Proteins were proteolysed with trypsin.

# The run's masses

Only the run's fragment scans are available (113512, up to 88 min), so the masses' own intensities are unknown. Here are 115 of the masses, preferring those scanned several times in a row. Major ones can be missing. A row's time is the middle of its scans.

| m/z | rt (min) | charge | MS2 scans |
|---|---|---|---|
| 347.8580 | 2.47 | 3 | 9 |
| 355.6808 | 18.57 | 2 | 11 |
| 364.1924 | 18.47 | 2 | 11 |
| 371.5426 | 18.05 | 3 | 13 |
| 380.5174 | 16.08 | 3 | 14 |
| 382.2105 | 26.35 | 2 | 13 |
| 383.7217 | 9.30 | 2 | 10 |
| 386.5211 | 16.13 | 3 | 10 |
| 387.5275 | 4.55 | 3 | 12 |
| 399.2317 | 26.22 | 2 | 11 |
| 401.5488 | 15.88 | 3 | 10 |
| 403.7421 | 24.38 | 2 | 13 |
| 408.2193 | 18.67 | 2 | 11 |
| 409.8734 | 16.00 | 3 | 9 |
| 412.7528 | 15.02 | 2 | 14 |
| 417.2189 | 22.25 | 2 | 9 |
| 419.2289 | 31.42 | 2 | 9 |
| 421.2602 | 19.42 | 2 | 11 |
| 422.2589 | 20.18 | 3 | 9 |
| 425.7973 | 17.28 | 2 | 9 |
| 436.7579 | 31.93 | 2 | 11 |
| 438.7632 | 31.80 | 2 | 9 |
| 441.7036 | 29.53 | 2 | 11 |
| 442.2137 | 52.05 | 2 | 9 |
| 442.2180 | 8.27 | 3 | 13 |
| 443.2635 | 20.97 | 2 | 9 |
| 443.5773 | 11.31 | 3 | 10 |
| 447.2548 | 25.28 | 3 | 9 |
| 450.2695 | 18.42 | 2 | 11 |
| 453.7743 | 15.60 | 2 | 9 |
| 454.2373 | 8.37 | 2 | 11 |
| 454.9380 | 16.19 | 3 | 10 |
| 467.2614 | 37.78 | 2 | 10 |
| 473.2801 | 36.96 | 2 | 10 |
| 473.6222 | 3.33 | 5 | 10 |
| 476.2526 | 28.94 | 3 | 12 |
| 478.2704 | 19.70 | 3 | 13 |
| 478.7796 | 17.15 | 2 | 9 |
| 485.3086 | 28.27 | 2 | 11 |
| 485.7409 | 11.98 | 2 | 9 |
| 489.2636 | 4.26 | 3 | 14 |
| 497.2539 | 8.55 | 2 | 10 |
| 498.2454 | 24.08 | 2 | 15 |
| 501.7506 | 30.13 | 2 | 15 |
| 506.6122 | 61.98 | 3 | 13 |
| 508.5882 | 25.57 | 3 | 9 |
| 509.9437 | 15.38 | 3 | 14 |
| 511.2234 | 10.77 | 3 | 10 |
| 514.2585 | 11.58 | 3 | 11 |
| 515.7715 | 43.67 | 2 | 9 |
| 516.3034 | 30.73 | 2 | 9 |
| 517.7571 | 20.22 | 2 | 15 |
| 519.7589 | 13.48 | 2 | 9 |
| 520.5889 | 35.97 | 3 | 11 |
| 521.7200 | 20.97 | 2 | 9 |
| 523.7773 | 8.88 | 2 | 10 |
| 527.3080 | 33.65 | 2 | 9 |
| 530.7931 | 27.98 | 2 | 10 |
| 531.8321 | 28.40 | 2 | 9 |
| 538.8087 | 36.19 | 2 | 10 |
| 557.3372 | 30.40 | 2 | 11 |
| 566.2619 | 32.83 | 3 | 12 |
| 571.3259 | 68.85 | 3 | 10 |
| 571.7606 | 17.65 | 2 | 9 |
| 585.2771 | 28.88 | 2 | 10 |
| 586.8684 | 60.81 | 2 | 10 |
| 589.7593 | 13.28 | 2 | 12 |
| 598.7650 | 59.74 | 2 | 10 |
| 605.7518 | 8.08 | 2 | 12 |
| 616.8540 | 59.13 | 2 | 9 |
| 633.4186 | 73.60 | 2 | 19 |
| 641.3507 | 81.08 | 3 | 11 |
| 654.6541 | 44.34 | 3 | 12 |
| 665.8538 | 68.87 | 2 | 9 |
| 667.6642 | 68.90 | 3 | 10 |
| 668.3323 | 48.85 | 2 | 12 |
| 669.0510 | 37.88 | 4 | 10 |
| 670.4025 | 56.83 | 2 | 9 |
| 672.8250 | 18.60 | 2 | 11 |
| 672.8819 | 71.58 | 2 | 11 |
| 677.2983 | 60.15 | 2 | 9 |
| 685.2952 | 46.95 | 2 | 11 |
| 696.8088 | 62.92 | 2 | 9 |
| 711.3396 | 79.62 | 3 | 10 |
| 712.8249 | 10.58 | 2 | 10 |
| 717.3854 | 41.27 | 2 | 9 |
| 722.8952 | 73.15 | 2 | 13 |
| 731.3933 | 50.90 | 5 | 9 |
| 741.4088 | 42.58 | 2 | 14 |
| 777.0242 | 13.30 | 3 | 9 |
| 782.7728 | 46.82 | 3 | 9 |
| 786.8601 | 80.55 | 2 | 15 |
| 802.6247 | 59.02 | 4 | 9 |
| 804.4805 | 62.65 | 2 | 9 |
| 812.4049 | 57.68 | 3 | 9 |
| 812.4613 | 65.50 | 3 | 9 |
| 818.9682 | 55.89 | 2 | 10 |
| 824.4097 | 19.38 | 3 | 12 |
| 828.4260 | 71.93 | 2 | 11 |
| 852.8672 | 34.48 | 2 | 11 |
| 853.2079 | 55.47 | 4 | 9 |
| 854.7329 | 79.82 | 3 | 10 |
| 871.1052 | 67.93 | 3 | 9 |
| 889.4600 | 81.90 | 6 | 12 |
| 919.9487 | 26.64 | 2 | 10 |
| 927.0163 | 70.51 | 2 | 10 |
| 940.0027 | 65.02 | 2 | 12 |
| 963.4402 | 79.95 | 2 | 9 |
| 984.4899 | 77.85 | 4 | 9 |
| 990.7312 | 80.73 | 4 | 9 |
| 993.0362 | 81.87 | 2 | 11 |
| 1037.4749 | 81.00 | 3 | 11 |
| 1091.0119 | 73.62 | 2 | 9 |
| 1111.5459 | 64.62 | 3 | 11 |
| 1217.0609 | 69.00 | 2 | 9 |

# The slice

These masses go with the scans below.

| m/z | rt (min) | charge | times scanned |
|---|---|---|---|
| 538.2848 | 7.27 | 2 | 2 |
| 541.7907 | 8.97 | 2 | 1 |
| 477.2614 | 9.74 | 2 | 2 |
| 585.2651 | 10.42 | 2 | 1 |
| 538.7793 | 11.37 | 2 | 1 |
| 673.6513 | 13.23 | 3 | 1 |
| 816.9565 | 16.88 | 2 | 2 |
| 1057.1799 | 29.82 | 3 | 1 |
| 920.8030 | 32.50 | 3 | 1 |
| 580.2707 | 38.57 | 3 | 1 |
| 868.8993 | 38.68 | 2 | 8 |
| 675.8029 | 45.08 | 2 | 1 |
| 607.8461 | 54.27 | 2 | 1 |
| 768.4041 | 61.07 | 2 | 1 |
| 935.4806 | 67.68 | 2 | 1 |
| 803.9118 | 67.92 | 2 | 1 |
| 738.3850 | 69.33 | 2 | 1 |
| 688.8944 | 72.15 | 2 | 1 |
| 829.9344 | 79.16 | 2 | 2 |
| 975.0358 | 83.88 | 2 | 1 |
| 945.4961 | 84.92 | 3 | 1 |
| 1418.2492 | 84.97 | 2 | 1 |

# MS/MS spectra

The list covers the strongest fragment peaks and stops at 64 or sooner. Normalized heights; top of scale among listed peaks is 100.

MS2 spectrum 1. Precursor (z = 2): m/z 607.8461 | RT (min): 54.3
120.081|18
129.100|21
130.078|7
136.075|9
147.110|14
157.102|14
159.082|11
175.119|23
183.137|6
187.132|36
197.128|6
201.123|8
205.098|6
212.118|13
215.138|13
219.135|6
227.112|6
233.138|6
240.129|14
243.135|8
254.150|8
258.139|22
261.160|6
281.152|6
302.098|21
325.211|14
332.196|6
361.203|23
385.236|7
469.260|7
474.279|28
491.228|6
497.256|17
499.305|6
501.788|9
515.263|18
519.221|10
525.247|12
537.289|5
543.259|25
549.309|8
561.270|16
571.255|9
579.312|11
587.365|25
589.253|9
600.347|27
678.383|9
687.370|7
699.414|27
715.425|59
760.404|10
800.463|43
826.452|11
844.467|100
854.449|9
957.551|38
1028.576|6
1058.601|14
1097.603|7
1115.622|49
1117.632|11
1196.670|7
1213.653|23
Explained peaks:
- 175.119: y1
- 361.203: y2
- 474.279: y3
- 587.365: y4
- 715.425: y5
- 844.467: y6
- 957.551: y7
- 1058.601: y8
- 1115.622: y9
- 826.452: y6-H2O
- 1097.603: y9-H2O
- 549.309: y9-H2O++
- 129.100: a2
Peptide matches:
* VGTLEQILWR [secure]

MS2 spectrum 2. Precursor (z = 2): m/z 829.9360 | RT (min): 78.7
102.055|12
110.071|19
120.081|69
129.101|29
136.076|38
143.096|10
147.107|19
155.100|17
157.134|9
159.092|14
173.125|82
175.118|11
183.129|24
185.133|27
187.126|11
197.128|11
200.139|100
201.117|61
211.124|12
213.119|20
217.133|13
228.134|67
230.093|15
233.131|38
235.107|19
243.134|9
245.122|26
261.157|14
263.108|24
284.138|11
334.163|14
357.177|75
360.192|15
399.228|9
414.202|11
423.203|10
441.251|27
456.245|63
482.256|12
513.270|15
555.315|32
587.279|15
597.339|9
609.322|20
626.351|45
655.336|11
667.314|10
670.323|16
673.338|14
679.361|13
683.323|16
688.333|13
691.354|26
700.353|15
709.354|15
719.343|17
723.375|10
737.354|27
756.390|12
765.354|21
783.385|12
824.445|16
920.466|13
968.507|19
Explained peaks:
- 334.163: y3
- 228.134: b2
- 357.177: b3
- 456.245: b4
- 555.315: b5
- 626.351: b6
- 968.507: b9
- 609.322: b6-NH3
- 200.139: a2
- 414.202: int. AIND
- 102.055: immonium E
- 120.081: immonium F
Peptide matches:
* NIEVVAINDPFITVD [secure]

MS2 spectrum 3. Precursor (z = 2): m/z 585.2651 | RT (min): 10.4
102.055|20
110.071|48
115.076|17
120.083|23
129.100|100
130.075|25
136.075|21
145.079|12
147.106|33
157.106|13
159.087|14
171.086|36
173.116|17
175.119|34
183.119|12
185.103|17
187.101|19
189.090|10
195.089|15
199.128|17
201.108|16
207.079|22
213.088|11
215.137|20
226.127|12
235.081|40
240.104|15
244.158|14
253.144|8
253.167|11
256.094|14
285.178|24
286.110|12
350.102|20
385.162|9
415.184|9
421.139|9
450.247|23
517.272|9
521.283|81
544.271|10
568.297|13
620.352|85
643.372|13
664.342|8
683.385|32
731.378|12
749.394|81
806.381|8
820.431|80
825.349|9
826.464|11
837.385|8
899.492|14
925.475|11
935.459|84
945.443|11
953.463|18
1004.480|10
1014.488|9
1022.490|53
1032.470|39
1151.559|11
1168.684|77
Explained peaks:
- 175.119: y1
- 450.247: y3
- 521.283: y4
- 620.352: y5
- 749.394: y6
- 820.431: y7
- 935.459: y8
- 1022.490: y9
- 350.102: b3
- 421.139: b4
- 731.378: y6-H2O
- 1004.480: y9-H2O
- 207.079: a2
- 415.184: int. DAEV
- 102.055: immonium E
Peptide matches:
* M(ox)SDAEVAQFR [secure]

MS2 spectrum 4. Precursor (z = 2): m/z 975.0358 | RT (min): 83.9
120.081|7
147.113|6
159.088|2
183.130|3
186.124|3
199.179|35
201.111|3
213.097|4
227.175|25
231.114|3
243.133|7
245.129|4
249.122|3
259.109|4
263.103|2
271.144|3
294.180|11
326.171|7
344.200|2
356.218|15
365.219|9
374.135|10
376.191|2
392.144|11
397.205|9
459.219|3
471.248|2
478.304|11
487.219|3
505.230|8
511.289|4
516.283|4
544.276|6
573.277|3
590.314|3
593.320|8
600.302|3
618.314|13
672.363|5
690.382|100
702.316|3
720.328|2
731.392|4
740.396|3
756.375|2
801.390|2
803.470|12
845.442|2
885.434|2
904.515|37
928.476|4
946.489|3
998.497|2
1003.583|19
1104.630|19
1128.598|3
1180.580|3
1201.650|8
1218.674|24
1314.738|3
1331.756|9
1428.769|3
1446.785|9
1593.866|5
Explained peaks:
- 147.113: y1
- 294.180: y2
- 365.219: y3
- 478.304: y4
- 690.382: y6
- 803.470: y7
- 904.515: y8
- 1003.583: y9
- 1104.630: y10
- 1218.674: y11
- 1331.756: y12
- 1446.785: y13
- 1593.866: y14
- 227.175: b2
- 356.218: b3
- 618.314: b5
- 731.392: b6
- 845.442: b7
- 946.489: b8
- 1201.650: y11-NH3
- 1314.738: y12-NH3
- 1428.769: y13-H2O
- 600.302: b5-H2O
- 928.476: b8-H2O
- 1128.598: b10-H2O
- 199.179: a2
- 590.314: a5
- 243.133: int. IE
- 263.103: int. FD
- 326.171: int. IPD
- 374.135: int. EFD-H2O
- 392.144: int. EFD
- 505.230: int. IEFD
- 544.276: int. PDLAF
- 120.081: immonium F
Peptide matches:
* LIEFDLNTVTIPDLAFK [secure]

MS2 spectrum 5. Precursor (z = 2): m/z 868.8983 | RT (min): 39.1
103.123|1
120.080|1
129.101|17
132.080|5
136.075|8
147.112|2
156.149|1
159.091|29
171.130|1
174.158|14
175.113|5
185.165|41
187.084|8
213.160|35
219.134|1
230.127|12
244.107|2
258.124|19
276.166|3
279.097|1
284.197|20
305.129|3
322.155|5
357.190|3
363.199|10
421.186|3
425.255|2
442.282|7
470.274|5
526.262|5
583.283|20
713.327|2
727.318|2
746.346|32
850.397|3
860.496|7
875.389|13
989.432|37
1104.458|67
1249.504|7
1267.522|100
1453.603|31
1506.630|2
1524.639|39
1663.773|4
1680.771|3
Explained peaks:
- 276.166: y2
- 363.199: y3
- 526.262: y4
- 583.283: y5
- 746.346: y6
- 875.389: y7
- 989.432: y8
- 1104.458: y9
- 1267.522: y10
- 1453.603: y11
- 1524.639: y12
- 213.160: b2
- 284.197: b3
- 470.274: b4
- 1249.504: y10-H2O
- 1506.630: y12-H2O
- 185.165: a2
- 442.282: a4
- 230.127: int. AW-CO
- 258.124: int. AW
- 279.097: int. YD
- 357.190: int. VAW
- 421.186: int. AWY
- 136.075: immonium Y
- 159.091: immonium W
Peptide matches:
* LVAWYDNEYGYSTR [secure]

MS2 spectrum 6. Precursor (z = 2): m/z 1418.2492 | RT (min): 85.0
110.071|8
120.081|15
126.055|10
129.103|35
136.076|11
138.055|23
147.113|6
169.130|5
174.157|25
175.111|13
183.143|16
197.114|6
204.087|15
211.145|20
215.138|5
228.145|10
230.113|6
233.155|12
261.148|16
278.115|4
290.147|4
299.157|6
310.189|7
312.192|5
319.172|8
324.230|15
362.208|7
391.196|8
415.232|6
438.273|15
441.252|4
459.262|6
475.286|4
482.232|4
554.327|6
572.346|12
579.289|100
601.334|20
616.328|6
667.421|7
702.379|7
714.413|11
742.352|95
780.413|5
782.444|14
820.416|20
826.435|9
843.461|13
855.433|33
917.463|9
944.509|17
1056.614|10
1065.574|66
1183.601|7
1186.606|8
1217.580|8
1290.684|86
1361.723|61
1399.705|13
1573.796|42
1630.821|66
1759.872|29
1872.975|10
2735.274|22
Explained peaks:
- 319.172: y3
- 482.232: y4
- 579.289: y5
- 742.352: y6
- 855.433: y7
- 1065.574: y9
- 1290.684: y11
- 1361.723: y12
- 1573.796: y14
- 1630.821: y15
- 1759.872: y16
- 362.208: b3
- 459.262: b4
- 572.346: b5
- 441.252: b4-H2O
- 554.327: b5-H2O
- 667.421: b6-H2O
- 782.444: b7-NH3
- 211.145: int. PL
- 278.115: int. NY
- 312.192: int. TPL
- 324.230: int. PLL
- 391.196: int. LNY
- 438.273: int. PLLN
- 601.334: int. PLLNY
- 120.081: immonium F
- 136.076: immonium Y
Peptide matches:
* LFTPLLNYLEGPDAPQPIIYPYGSR via the M+1 peak [secure]

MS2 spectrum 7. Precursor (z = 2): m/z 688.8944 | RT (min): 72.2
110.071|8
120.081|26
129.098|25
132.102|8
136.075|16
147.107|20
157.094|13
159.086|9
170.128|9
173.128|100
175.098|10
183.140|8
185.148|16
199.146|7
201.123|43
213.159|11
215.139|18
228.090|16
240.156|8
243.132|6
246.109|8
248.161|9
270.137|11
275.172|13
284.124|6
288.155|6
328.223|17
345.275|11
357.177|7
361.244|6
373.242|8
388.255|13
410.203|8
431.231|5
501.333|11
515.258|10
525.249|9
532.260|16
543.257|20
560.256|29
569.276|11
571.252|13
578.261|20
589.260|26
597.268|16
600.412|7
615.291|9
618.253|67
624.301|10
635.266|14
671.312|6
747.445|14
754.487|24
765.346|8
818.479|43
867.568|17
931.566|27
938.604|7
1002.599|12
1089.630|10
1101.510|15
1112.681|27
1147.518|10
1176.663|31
Explained peaks:
- 275.172: y3
- 388.255: y4
- 501.333: y5
- 600.412: y6
- 747.445: y7
- 818.479: y8
- 931.566: y9
- 1002.599: y10
- 1089.630: y11
- 1176.663: y12
- 201.123: b2
- 288.155: b3
- 754.487: y8-CH4SO
- 867.568: y9-CH4SO
- 938.604: y10-CH4SO
- 357.177: b4-H2O
- 173.128: a2
- 246.109: int. SSA
- 431.231: int. LAM(ox)V
Peptide matches:
* SISSALAM(ox)VLLGAK [secure]

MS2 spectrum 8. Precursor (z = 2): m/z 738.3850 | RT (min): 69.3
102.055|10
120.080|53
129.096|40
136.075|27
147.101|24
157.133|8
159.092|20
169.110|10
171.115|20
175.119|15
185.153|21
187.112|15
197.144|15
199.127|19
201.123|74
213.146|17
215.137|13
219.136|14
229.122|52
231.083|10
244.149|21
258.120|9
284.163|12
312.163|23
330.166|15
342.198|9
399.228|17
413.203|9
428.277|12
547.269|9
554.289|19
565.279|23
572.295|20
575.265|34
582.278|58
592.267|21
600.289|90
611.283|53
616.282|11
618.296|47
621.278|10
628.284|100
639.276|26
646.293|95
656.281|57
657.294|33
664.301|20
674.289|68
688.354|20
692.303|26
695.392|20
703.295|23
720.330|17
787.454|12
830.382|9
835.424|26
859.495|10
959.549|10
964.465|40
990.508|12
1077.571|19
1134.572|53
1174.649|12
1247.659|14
Explained peaks:
- 575.265: y5
- 688.354: y6
- 835.424: y7
- 964.465: y8
- 1134.572: y10
- 1247.659: y11
- 229.122: b2
- 399.228: b4
- 201.123: a2
- 102.055: immonium E
- 120.080: immonium F
Peptide matches:
* DLLGLEFISDEPK [secure]

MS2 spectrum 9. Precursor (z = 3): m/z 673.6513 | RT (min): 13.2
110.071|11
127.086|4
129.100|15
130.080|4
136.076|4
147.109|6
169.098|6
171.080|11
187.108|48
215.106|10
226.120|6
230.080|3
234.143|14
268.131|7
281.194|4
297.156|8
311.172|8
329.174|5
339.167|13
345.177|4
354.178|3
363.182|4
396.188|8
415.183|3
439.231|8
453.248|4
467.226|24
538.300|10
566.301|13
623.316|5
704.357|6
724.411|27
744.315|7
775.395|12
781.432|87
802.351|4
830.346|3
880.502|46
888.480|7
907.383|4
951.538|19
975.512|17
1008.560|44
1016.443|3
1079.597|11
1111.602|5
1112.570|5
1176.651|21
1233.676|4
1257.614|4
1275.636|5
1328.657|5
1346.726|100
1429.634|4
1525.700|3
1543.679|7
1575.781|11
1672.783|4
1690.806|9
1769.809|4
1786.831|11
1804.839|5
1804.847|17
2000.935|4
Explained peaks:
- 234.143: y2
- 704.357: y6
- 775.395: y7
- 888.480: y8
- 975.512: y9
- 1112.570: y10
- 1275.636: y11
- 1575.781: y14
- 1690.806: y15
- 1804.847: y16
- 215.106: b2
- 744.315: b7
- 907.383: b8
- 1429.634: b13
- 1543.679: b14
- 345.177: y3-H2O
- 1257.614: y11-H2O
- 1672.783: y15-H2O
- 1786.831: y16-H2O
- 187.108: a2
- 110.071: immonium H
- 136.076: immonium Y
Peptide matches:
* DVNDGKDYHSLANNLESK [secure]

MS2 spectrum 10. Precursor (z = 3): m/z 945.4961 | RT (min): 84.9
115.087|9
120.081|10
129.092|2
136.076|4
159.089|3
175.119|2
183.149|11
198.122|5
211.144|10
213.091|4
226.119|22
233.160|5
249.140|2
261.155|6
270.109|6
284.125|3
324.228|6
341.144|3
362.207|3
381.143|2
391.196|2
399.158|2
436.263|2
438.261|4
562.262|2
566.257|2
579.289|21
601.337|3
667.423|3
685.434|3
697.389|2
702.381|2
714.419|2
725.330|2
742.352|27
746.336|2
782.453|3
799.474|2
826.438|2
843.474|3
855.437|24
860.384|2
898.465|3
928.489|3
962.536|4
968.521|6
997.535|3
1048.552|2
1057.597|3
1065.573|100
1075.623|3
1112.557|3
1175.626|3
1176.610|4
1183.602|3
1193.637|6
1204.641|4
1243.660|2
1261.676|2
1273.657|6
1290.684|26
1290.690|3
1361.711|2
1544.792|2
Explained peaks:
- 175.119: y1
- 579.289: y5
- 742.352: y6
- 855.437: y7
- 968.521: y8
- 1065.573: y9
- 1193.637: y10
- 1290.684: y11
- 1361.711: y12
- 261.155: b2
- 362.207: b3
- 685.434: b6
- 799.474: b7
- 962.536: b8
- 1075.623: b9
- 1261.676: b11
- 1544.792: b14
- 562.262: y5-NH3
- 725.330: y6-NH3
- 1048.552: y9-NH3
- 1175.626: y10-H2O
- 1176.610: y10-NH3
- 1273.657: y11-NH3
- 667.423: b6-H2O
- 782.453: b7-NH3
- 1057.597: b9-H2O
- 1243.660: b11-H2O
- 183.149: int. PL-CO
- 198.122: int. PQ-CO
- 211.144: int. PL
- 226.119: int. PQ
- 270.109: int. GPD
- 284.125: int. EGP
- 324.228: int. PLL
- 341.144: int. GPDA
- 391.196: int. LNY
- 601.337: int. PLLNY
- 714.419: int. PLLNYL
- 120.081: immonium F
- 136.076: immonium Y
Peptide matches:
* LFTPLLNYLEGPDAPQPIIYPYGSR [secure]

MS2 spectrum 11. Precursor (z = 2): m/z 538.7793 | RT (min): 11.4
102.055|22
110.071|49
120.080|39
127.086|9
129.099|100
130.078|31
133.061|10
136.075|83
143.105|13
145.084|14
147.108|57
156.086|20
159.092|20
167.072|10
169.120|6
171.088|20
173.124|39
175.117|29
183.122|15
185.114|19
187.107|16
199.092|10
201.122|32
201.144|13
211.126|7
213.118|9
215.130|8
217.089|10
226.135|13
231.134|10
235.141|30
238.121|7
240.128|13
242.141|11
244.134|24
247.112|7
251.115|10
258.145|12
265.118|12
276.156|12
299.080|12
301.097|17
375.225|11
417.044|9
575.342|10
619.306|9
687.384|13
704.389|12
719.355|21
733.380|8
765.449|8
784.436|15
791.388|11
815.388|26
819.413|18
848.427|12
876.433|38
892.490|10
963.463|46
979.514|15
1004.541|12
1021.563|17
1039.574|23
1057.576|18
Explained peaks:
- 276.156: y2
- 375.225: y3
- 575.342: y5
- 704.389: y6
- 819.413: y7
- 876.433: y8
- 963.463: y9
- 201.122: b2
- 258.145: b3
- 102.055: immonium E
Peptide matches:
* LSGN(deam)ESLVEK [secure]

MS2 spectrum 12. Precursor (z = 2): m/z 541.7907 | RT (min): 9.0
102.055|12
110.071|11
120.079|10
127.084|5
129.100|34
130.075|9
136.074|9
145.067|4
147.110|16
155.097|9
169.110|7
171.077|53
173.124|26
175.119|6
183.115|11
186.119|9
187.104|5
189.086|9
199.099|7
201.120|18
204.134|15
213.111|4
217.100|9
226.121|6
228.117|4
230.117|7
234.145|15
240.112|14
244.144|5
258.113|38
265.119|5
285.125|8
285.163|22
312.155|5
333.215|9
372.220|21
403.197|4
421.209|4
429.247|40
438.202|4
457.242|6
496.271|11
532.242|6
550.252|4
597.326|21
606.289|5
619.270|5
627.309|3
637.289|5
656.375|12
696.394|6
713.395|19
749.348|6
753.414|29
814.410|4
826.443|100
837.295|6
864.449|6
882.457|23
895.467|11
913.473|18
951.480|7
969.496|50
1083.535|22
Explained peaks:
- 234.145: y2
- 333.215: y3
- 597.326: y5
- 696.394: y6
- 753.414: y7
- 882.457: y8
- 969.496: y9
- 864.449: y8-H2O
- 951.480: y9-H2O
- 183.115: b2-H2O
- 312.155: b3-H2O
- 421.209: int. GVTY
- 102.055: immonium E
- 136.074: immonium Y
Peptide matches:
* LSEGVTYVSK [secure]

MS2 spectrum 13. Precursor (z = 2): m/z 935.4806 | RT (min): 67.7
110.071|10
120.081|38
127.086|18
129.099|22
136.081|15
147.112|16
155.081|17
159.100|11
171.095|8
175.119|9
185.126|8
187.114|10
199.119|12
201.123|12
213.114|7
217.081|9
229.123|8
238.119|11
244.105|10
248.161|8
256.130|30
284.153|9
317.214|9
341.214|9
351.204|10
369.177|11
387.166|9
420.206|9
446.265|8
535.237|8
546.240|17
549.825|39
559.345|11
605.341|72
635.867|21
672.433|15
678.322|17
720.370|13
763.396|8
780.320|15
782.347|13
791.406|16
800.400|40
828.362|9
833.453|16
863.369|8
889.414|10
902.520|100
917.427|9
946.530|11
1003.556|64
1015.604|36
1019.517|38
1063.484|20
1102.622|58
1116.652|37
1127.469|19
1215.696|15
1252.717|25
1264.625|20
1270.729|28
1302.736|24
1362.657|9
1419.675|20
Explained peaks:
- 175.119: y1
- 605.341: y5
- 720.370: y6
- 833.453: y7
- 946.530: y8
- 1003.556: y9
- 1102.622: y10
- 1215.696: y11
- 1302.736: y12
- 217.081: b2
- 1362.657: b13
- 1019.517: b10-H2O
Peptide matches:
* SETSYSIVGLIDPVAYR [secure]

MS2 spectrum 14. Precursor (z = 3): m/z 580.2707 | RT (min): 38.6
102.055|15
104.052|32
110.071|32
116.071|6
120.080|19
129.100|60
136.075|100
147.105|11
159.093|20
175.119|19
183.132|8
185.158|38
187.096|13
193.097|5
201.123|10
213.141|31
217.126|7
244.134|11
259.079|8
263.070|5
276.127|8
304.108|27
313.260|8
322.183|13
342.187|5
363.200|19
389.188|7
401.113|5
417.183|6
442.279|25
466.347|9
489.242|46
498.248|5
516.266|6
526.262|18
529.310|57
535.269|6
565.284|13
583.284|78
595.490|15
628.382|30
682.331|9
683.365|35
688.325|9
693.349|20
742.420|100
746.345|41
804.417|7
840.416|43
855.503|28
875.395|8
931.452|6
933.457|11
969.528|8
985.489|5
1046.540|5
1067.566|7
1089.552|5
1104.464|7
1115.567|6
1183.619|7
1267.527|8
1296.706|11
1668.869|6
Explained peaks:
- 175.119: y1
- 363.200: y3
- 526.262: y4
- 583.284: y5
- 746.345: y6
- 875.395: y7
- 1104.464: y9
- 1267.527: y10
- 565.284: y5-H2O
- 102.055: immonium E
- 136.075: immonium Y
- 159.093: immonium W
Peptide matches:
* LVAWYDNEYGYSTR via the M+2 peak [secure]

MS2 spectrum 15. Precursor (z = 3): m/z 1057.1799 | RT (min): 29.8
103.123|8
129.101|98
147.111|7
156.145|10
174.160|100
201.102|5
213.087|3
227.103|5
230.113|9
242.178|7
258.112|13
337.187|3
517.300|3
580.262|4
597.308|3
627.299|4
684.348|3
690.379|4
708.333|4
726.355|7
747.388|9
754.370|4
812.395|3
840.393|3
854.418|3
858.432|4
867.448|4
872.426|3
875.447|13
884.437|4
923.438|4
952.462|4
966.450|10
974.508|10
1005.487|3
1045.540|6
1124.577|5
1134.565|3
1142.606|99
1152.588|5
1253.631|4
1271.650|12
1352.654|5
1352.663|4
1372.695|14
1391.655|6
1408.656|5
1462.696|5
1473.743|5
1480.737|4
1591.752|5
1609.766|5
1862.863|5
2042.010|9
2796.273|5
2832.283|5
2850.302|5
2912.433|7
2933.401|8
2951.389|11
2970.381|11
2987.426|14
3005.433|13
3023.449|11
Explained peaks:
- 147.111: y1
- 517.300: y4
- 747.388: y6
- 875.447: y7
- 974.508: y8
- 1045.540: y9
- 1142.606: y10
- 1271.650: y11
- 1372.695: y12
- 1473.743: y13
- 2912.433: y26
- 258.112: b2
- 854.418: b7
- 1480.737: b13
- 1609.766: b14
- 3023.449: b27
- 129.101: y1-H2O
- 858.432: y7-NH3
- 1124.577: y10-H2O
- 1253.631: y11-H2O
- 872.426: y16-NH3++
- 580.262: b5-NH3
- 708.333: b6-H2O
- 966.450: b8-NH3
- 1391.655: b12-H2O
- 1462.696: b13-H2O
- 1591.752: b14-H2O
- 840.393: b15-NH3++
- 3005.433: b27-H2O
- 230.113: a2
- 227.103: int. EP
- 627.299: int. PETVAE
Peptide matches:
* QEPELEKEPETVAESTTEPAVQTEQLEK [secure]

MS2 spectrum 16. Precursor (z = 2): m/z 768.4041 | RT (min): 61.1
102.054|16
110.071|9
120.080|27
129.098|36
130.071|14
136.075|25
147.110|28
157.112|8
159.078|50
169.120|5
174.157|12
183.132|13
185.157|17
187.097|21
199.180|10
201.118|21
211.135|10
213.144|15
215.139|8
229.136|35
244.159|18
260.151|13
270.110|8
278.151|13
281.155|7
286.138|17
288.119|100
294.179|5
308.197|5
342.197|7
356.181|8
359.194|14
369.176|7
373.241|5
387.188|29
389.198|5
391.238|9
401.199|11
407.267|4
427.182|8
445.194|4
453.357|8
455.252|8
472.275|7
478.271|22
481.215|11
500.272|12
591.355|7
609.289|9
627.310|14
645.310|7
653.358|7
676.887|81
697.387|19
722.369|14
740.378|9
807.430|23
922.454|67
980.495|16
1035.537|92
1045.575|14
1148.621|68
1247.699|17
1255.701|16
Explained peaks:
- 278.151: y2
- 391.238: y3
- 478.271: y4
- 591.355: y5
- 807.430: y7
- 922.454: y8
- 1035.537: y9
- 1148.621: y10
- 1247.699: y11
- 159.078: b2
- 288.119: b3
- 387.188: b4
- 500.272: b5
- 270.110: b3-H2O
- 369.176: b4-H2O
- 359.194: a4
- 472.275: a5
- 286.138: int. GEV
- 445.194: int. LDES
- 102.054: immonium E
Peptide matches:
* TGEVLLDESLSLMK via the M+1 peak [secure]

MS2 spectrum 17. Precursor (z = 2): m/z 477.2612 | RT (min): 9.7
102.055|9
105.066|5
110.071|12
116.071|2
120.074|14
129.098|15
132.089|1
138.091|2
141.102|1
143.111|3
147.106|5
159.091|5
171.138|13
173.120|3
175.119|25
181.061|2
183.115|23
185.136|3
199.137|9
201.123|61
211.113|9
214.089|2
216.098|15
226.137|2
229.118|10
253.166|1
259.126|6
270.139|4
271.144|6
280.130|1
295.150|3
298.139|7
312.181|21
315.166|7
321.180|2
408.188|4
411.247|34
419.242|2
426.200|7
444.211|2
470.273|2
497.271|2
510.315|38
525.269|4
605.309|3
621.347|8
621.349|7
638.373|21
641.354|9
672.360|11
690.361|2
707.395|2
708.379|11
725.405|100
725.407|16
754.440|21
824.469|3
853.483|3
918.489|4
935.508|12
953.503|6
Explained peaks:
- 175.119: y1
- 312.181: y2
- 411.247: y3
- 510.315: y4
- 638.373: y5
- 725.405: y6
- 824.469: y7
- 229.118: b2
- 444.211: b4
- 295.150: y2-NH3
- 621.347: y5-NH3
- 707.395: y6-H2O
- 708.379: y6-NH3
- 298.139: b3-H2O
- 426.200: b4-H2O
- 525.269: b5-H2O
- 102.055: a1
- 201.123: a2
- 216.098: int. SQ
- 315.166: int. VSQ
- 110.071: immonium H
Peptide matches:
* EVSQVVHR [secure]

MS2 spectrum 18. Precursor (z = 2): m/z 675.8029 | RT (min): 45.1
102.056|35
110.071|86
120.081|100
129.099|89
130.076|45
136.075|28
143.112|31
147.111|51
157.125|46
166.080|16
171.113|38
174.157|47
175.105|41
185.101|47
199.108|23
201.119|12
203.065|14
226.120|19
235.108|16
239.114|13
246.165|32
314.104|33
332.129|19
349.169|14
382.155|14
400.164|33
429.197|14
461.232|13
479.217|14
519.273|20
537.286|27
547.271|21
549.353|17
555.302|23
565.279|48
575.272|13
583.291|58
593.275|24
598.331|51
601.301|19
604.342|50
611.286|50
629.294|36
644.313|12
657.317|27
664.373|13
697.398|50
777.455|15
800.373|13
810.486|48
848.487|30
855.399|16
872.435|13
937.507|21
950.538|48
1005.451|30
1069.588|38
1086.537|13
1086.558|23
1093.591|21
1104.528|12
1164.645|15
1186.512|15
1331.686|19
Explained peaks:
- 644.313: y5
- 872.435: y7
- 203.065: b2
- 479.217: b8++
- 855.399: y7-NH3
- 314.104: b3-H2O
- 102.056: immonium E
- 110.071: immonium H
- 120.081: immonium F
Peptide matches:
* DSEFVEHLNNF [uncertain]

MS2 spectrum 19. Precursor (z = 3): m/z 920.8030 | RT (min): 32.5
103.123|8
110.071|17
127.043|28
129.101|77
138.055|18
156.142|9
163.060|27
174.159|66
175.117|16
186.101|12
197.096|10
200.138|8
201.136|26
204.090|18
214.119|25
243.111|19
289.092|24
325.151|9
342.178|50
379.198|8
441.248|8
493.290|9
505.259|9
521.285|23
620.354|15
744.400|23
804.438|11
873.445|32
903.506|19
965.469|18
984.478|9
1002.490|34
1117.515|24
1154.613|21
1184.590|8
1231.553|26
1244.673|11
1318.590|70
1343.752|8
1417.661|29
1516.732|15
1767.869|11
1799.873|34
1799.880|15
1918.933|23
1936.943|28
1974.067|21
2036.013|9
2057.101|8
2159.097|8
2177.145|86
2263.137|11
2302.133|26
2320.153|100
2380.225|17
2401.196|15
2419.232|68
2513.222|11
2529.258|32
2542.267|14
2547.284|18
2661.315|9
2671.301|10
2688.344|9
Explained peaks:
- 175.117: y1
- 744.400: y6
- 873.445: y7
- 1002.490: y8
- 1117.515: y9
- 1231.553: y10
- 1318.590: y11
- 1417.661: y12
- 1516.732: y13
- 1799.880: y16
- 1936.943: y17
- 2036.013: y18
- 2263.137: y20
- 2320.153: y21
- 2419.232: y22
- 2547.284: y23
- 2661.315: y24
- 214.119: b2
- 342.178: b3
- 441.248: b4
- 1244.673: b12
- 1343.752: b13
- 984.478: y8-H2O
- 1918.933: y17-H2O
- 2302.133: y21-H2O
- 2401.196: y22-H2O
- 2529.258: y23-H2O
- 197.096: b2-NH3
- 325.151: b3-NH3
- 521.285: b10-NH3++
- 243.111: int. NQ
- 110.071: immonium H
Peptide matches:
* VNQVGNIVHPSVVVSNDEENNELVR [secure]

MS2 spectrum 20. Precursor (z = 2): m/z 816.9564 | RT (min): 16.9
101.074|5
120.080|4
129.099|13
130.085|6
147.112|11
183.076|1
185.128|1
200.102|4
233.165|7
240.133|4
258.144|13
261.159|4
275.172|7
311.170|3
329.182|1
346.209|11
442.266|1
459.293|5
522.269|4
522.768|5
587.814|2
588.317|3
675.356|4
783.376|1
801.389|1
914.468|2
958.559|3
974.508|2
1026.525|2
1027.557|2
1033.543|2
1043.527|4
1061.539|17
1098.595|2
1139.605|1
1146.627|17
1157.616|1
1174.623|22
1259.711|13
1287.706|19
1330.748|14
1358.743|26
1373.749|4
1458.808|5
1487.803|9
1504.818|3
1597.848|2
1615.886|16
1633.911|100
Explained peaks:
- 147.112: y1
- 275.172: y2
- 346.209: y3
- 459.293: y4
- 958.559: y9
- 261.159: b2
- 675.356: b6
- 974.508: b9
- 1061.539: b10
- 1174.623: b11
- 587.814: b11++
- 1287.706: b12
- 1358.743: b13
- 130.085: y1-NH3
- 258.144: y2-NH3
- 329.182: y3-NH3
- 442.266: y4-NH3
- 1043.527: b10-H2O
- 522.269: b10-H2O++
- 233.165: a2
- 1033.543: a10
- 1146.627: a11
- 1259.711: a12
- 1330.748: a13
- 185.128: int. LA
- 200.102: int. AQ
- 120.080: immonium F
Peptide matches:
* IFSGNRPTTSILAQK [secure]

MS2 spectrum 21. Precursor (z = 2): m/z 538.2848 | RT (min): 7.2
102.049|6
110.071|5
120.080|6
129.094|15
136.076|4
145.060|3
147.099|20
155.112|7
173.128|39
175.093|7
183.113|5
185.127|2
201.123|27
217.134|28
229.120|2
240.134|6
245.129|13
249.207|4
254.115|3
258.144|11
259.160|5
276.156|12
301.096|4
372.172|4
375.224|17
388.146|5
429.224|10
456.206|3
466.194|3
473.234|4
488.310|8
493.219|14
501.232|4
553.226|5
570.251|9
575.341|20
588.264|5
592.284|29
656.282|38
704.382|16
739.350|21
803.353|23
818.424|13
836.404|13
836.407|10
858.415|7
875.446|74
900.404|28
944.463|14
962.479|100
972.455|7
Relative to scan 11, the neutral mass is about 0.99 Da lighter. Recurring here: scan 11's b2, b3, y2, y3, y5 and y6. Shifted by that mass: that scan's y7 to 818.424, y8 to 875.446, y9 to 962.479.
Explained peaks:
- 276.156: y2
- 375.224: y3
- 488.310: y4
- 575.341: y5
- 704.382: y6
- 818.424: y7
- 875.446: y8
- 962.479: y9
- 201.123: b2
- 258.144: b3
- 501.232: b5
- 588.264: b6
- 858.415: y8-NH3
- 429.224: y8-H2O++
- 944.463: y9-H2O
- 473.234: y9-NH3++
- 183.113: b2-H2O
- 240.134: b3-H2O
- 570.251: b6-H2O
- 173.128: a2
- 145.060: int. SG
- 229.120: int. VE
- 388.146: int. SGNE
Peptide matches:
* LSGNESLVEK [secure]

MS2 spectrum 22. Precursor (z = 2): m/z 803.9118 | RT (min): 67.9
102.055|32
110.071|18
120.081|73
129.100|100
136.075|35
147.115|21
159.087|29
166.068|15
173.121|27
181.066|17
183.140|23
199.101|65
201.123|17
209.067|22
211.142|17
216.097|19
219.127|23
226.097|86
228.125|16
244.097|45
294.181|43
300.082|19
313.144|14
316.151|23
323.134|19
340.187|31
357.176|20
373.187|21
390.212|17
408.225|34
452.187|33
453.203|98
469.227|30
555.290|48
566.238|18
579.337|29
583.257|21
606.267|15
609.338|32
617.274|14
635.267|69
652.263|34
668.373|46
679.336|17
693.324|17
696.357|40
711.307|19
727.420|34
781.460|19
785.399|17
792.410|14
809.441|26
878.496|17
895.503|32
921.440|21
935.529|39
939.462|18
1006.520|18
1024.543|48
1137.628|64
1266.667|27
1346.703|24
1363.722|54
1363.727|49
Explained peaks:
- 294.181: y2
- 408.225: y3
- 555.290: y4
- 668.373: y5
- 781.460: y6
- 895.503: y7
- 1024.543: y8
- 1137.628: y9
- 1266.667: y10
- 1363.727: y11
- 390.212: y3-H2O
- 1006.520: y8-H2O
- 1346.703: y11-NH3
- 323.134: b3-H2O
- 566.238: b5-NH3
- 921.440: b8-H2O
- 102.055: a1
- 216.097: a2
- 340.187: int. PEL
- 357.176: int. LEN
- 469.227: int. PELE
- 696.357: int. PELENL
- 120.081: immonium F
Peptide matches:
* ENPELENLLFNKF [secure]

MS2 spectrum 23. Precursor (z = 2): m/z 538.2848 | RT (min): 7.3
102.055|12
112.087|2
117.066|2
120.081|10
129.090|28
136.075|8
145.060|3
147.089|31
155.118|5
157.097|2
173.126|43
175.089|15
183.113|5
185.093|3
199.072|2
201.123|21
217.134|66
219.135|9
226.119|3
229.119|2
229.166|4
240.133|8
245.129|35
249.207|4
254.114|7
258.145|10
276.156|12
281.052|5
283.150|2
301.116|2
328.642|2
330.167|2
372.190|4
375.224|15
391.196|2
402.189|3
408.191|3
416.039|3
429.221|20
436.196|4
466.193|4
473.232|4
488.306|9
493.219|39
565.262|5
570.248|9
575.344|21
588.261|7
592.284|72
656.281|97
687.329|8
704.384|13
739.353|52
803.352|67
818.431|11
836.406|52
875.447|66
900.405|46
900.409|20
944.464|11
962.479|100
Same precursor as scan 21 and at about the same time. The peaks in common include that scan's y2, y3, y4, y5, y6, y7, y8 and y9.
Explained peaks:
- 276.156: y2
- 375.224: y3
- 488.306: y4
- 575.344: y5
- 704.384: y6
- 818.431: y7
- 875.447: y8
- 962.479: y9
- 201.123: b2
- 258.145: b3
- 372.190: b4
- 588.261: b6
- 429.221: y8-H2O++
- 944.464: y9-H2O
- 473.232: y9-NH3++
- 183.113: b2-H2O
- 240.133: b3-H2O
- 570.248: b6-H2O
- 173.126: a2
- 301.116: int. GNE
- 330.167: int. ESL
- 102.055: immonium E
Peptide matches:
* LSGNESLVEK [secure]

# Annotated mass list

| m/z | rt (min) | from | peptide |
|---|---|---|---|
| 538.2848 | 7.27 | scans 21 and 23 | LSGNESLVEK |
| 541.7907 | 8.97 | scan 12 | LSEGVTYVSK |
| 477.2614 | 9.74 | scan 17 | EVSQVVHR |
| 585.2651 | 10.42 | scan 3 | M(ox)SDAEVAQFR |
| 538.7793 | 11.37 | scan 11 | LSGN(deam)ESLVEK |
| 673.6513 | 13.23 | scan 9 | DVNDGKDYHSLANNLESK |
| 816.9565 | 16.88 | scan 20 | IFSGNRPTTSILAQK |
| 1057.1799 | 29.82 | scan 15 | QEPELEKEPETVAESTTEPAVQTEQLEK |
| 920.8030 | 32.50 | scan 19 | VNQVGNIVHPSVVVSNDEENNELVR |
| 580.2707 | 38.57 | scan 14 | LVAWYDNEYGYSTR via the M+2 peak |
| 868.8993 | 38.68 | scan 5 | LVAWYDNEYGYSTR |
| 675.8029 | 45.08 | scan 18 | DSEFVEHLNNF (uncertain) |
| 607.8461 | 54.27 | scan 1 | VGTLEQILWR |
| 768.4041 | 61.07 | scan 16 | TGEVLLDESLSLMK via the M+1 peak |
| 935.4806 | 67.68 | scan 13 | SETSYSIVGLIDPVAYR |
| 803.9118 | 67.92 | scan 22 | ENPELENLLFNKF |
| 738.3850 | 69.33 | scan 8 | DLLGLEFISDEPK |
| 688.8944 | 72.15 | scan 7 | SISSALAM(ox)VLLGAK |
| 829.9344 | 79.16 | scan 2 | NIEVVAINDPFITVD |
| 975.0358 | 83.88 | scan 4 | LIEFDLNTVTIPDLAFK |
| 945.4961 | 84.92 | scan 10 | LFTPLLNYLEGPDAPQPIIYPYGSR |
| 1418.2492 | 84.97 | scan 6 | LFTPLLNYLEGPDAPQPIIYPYGSR via the M+1 peak |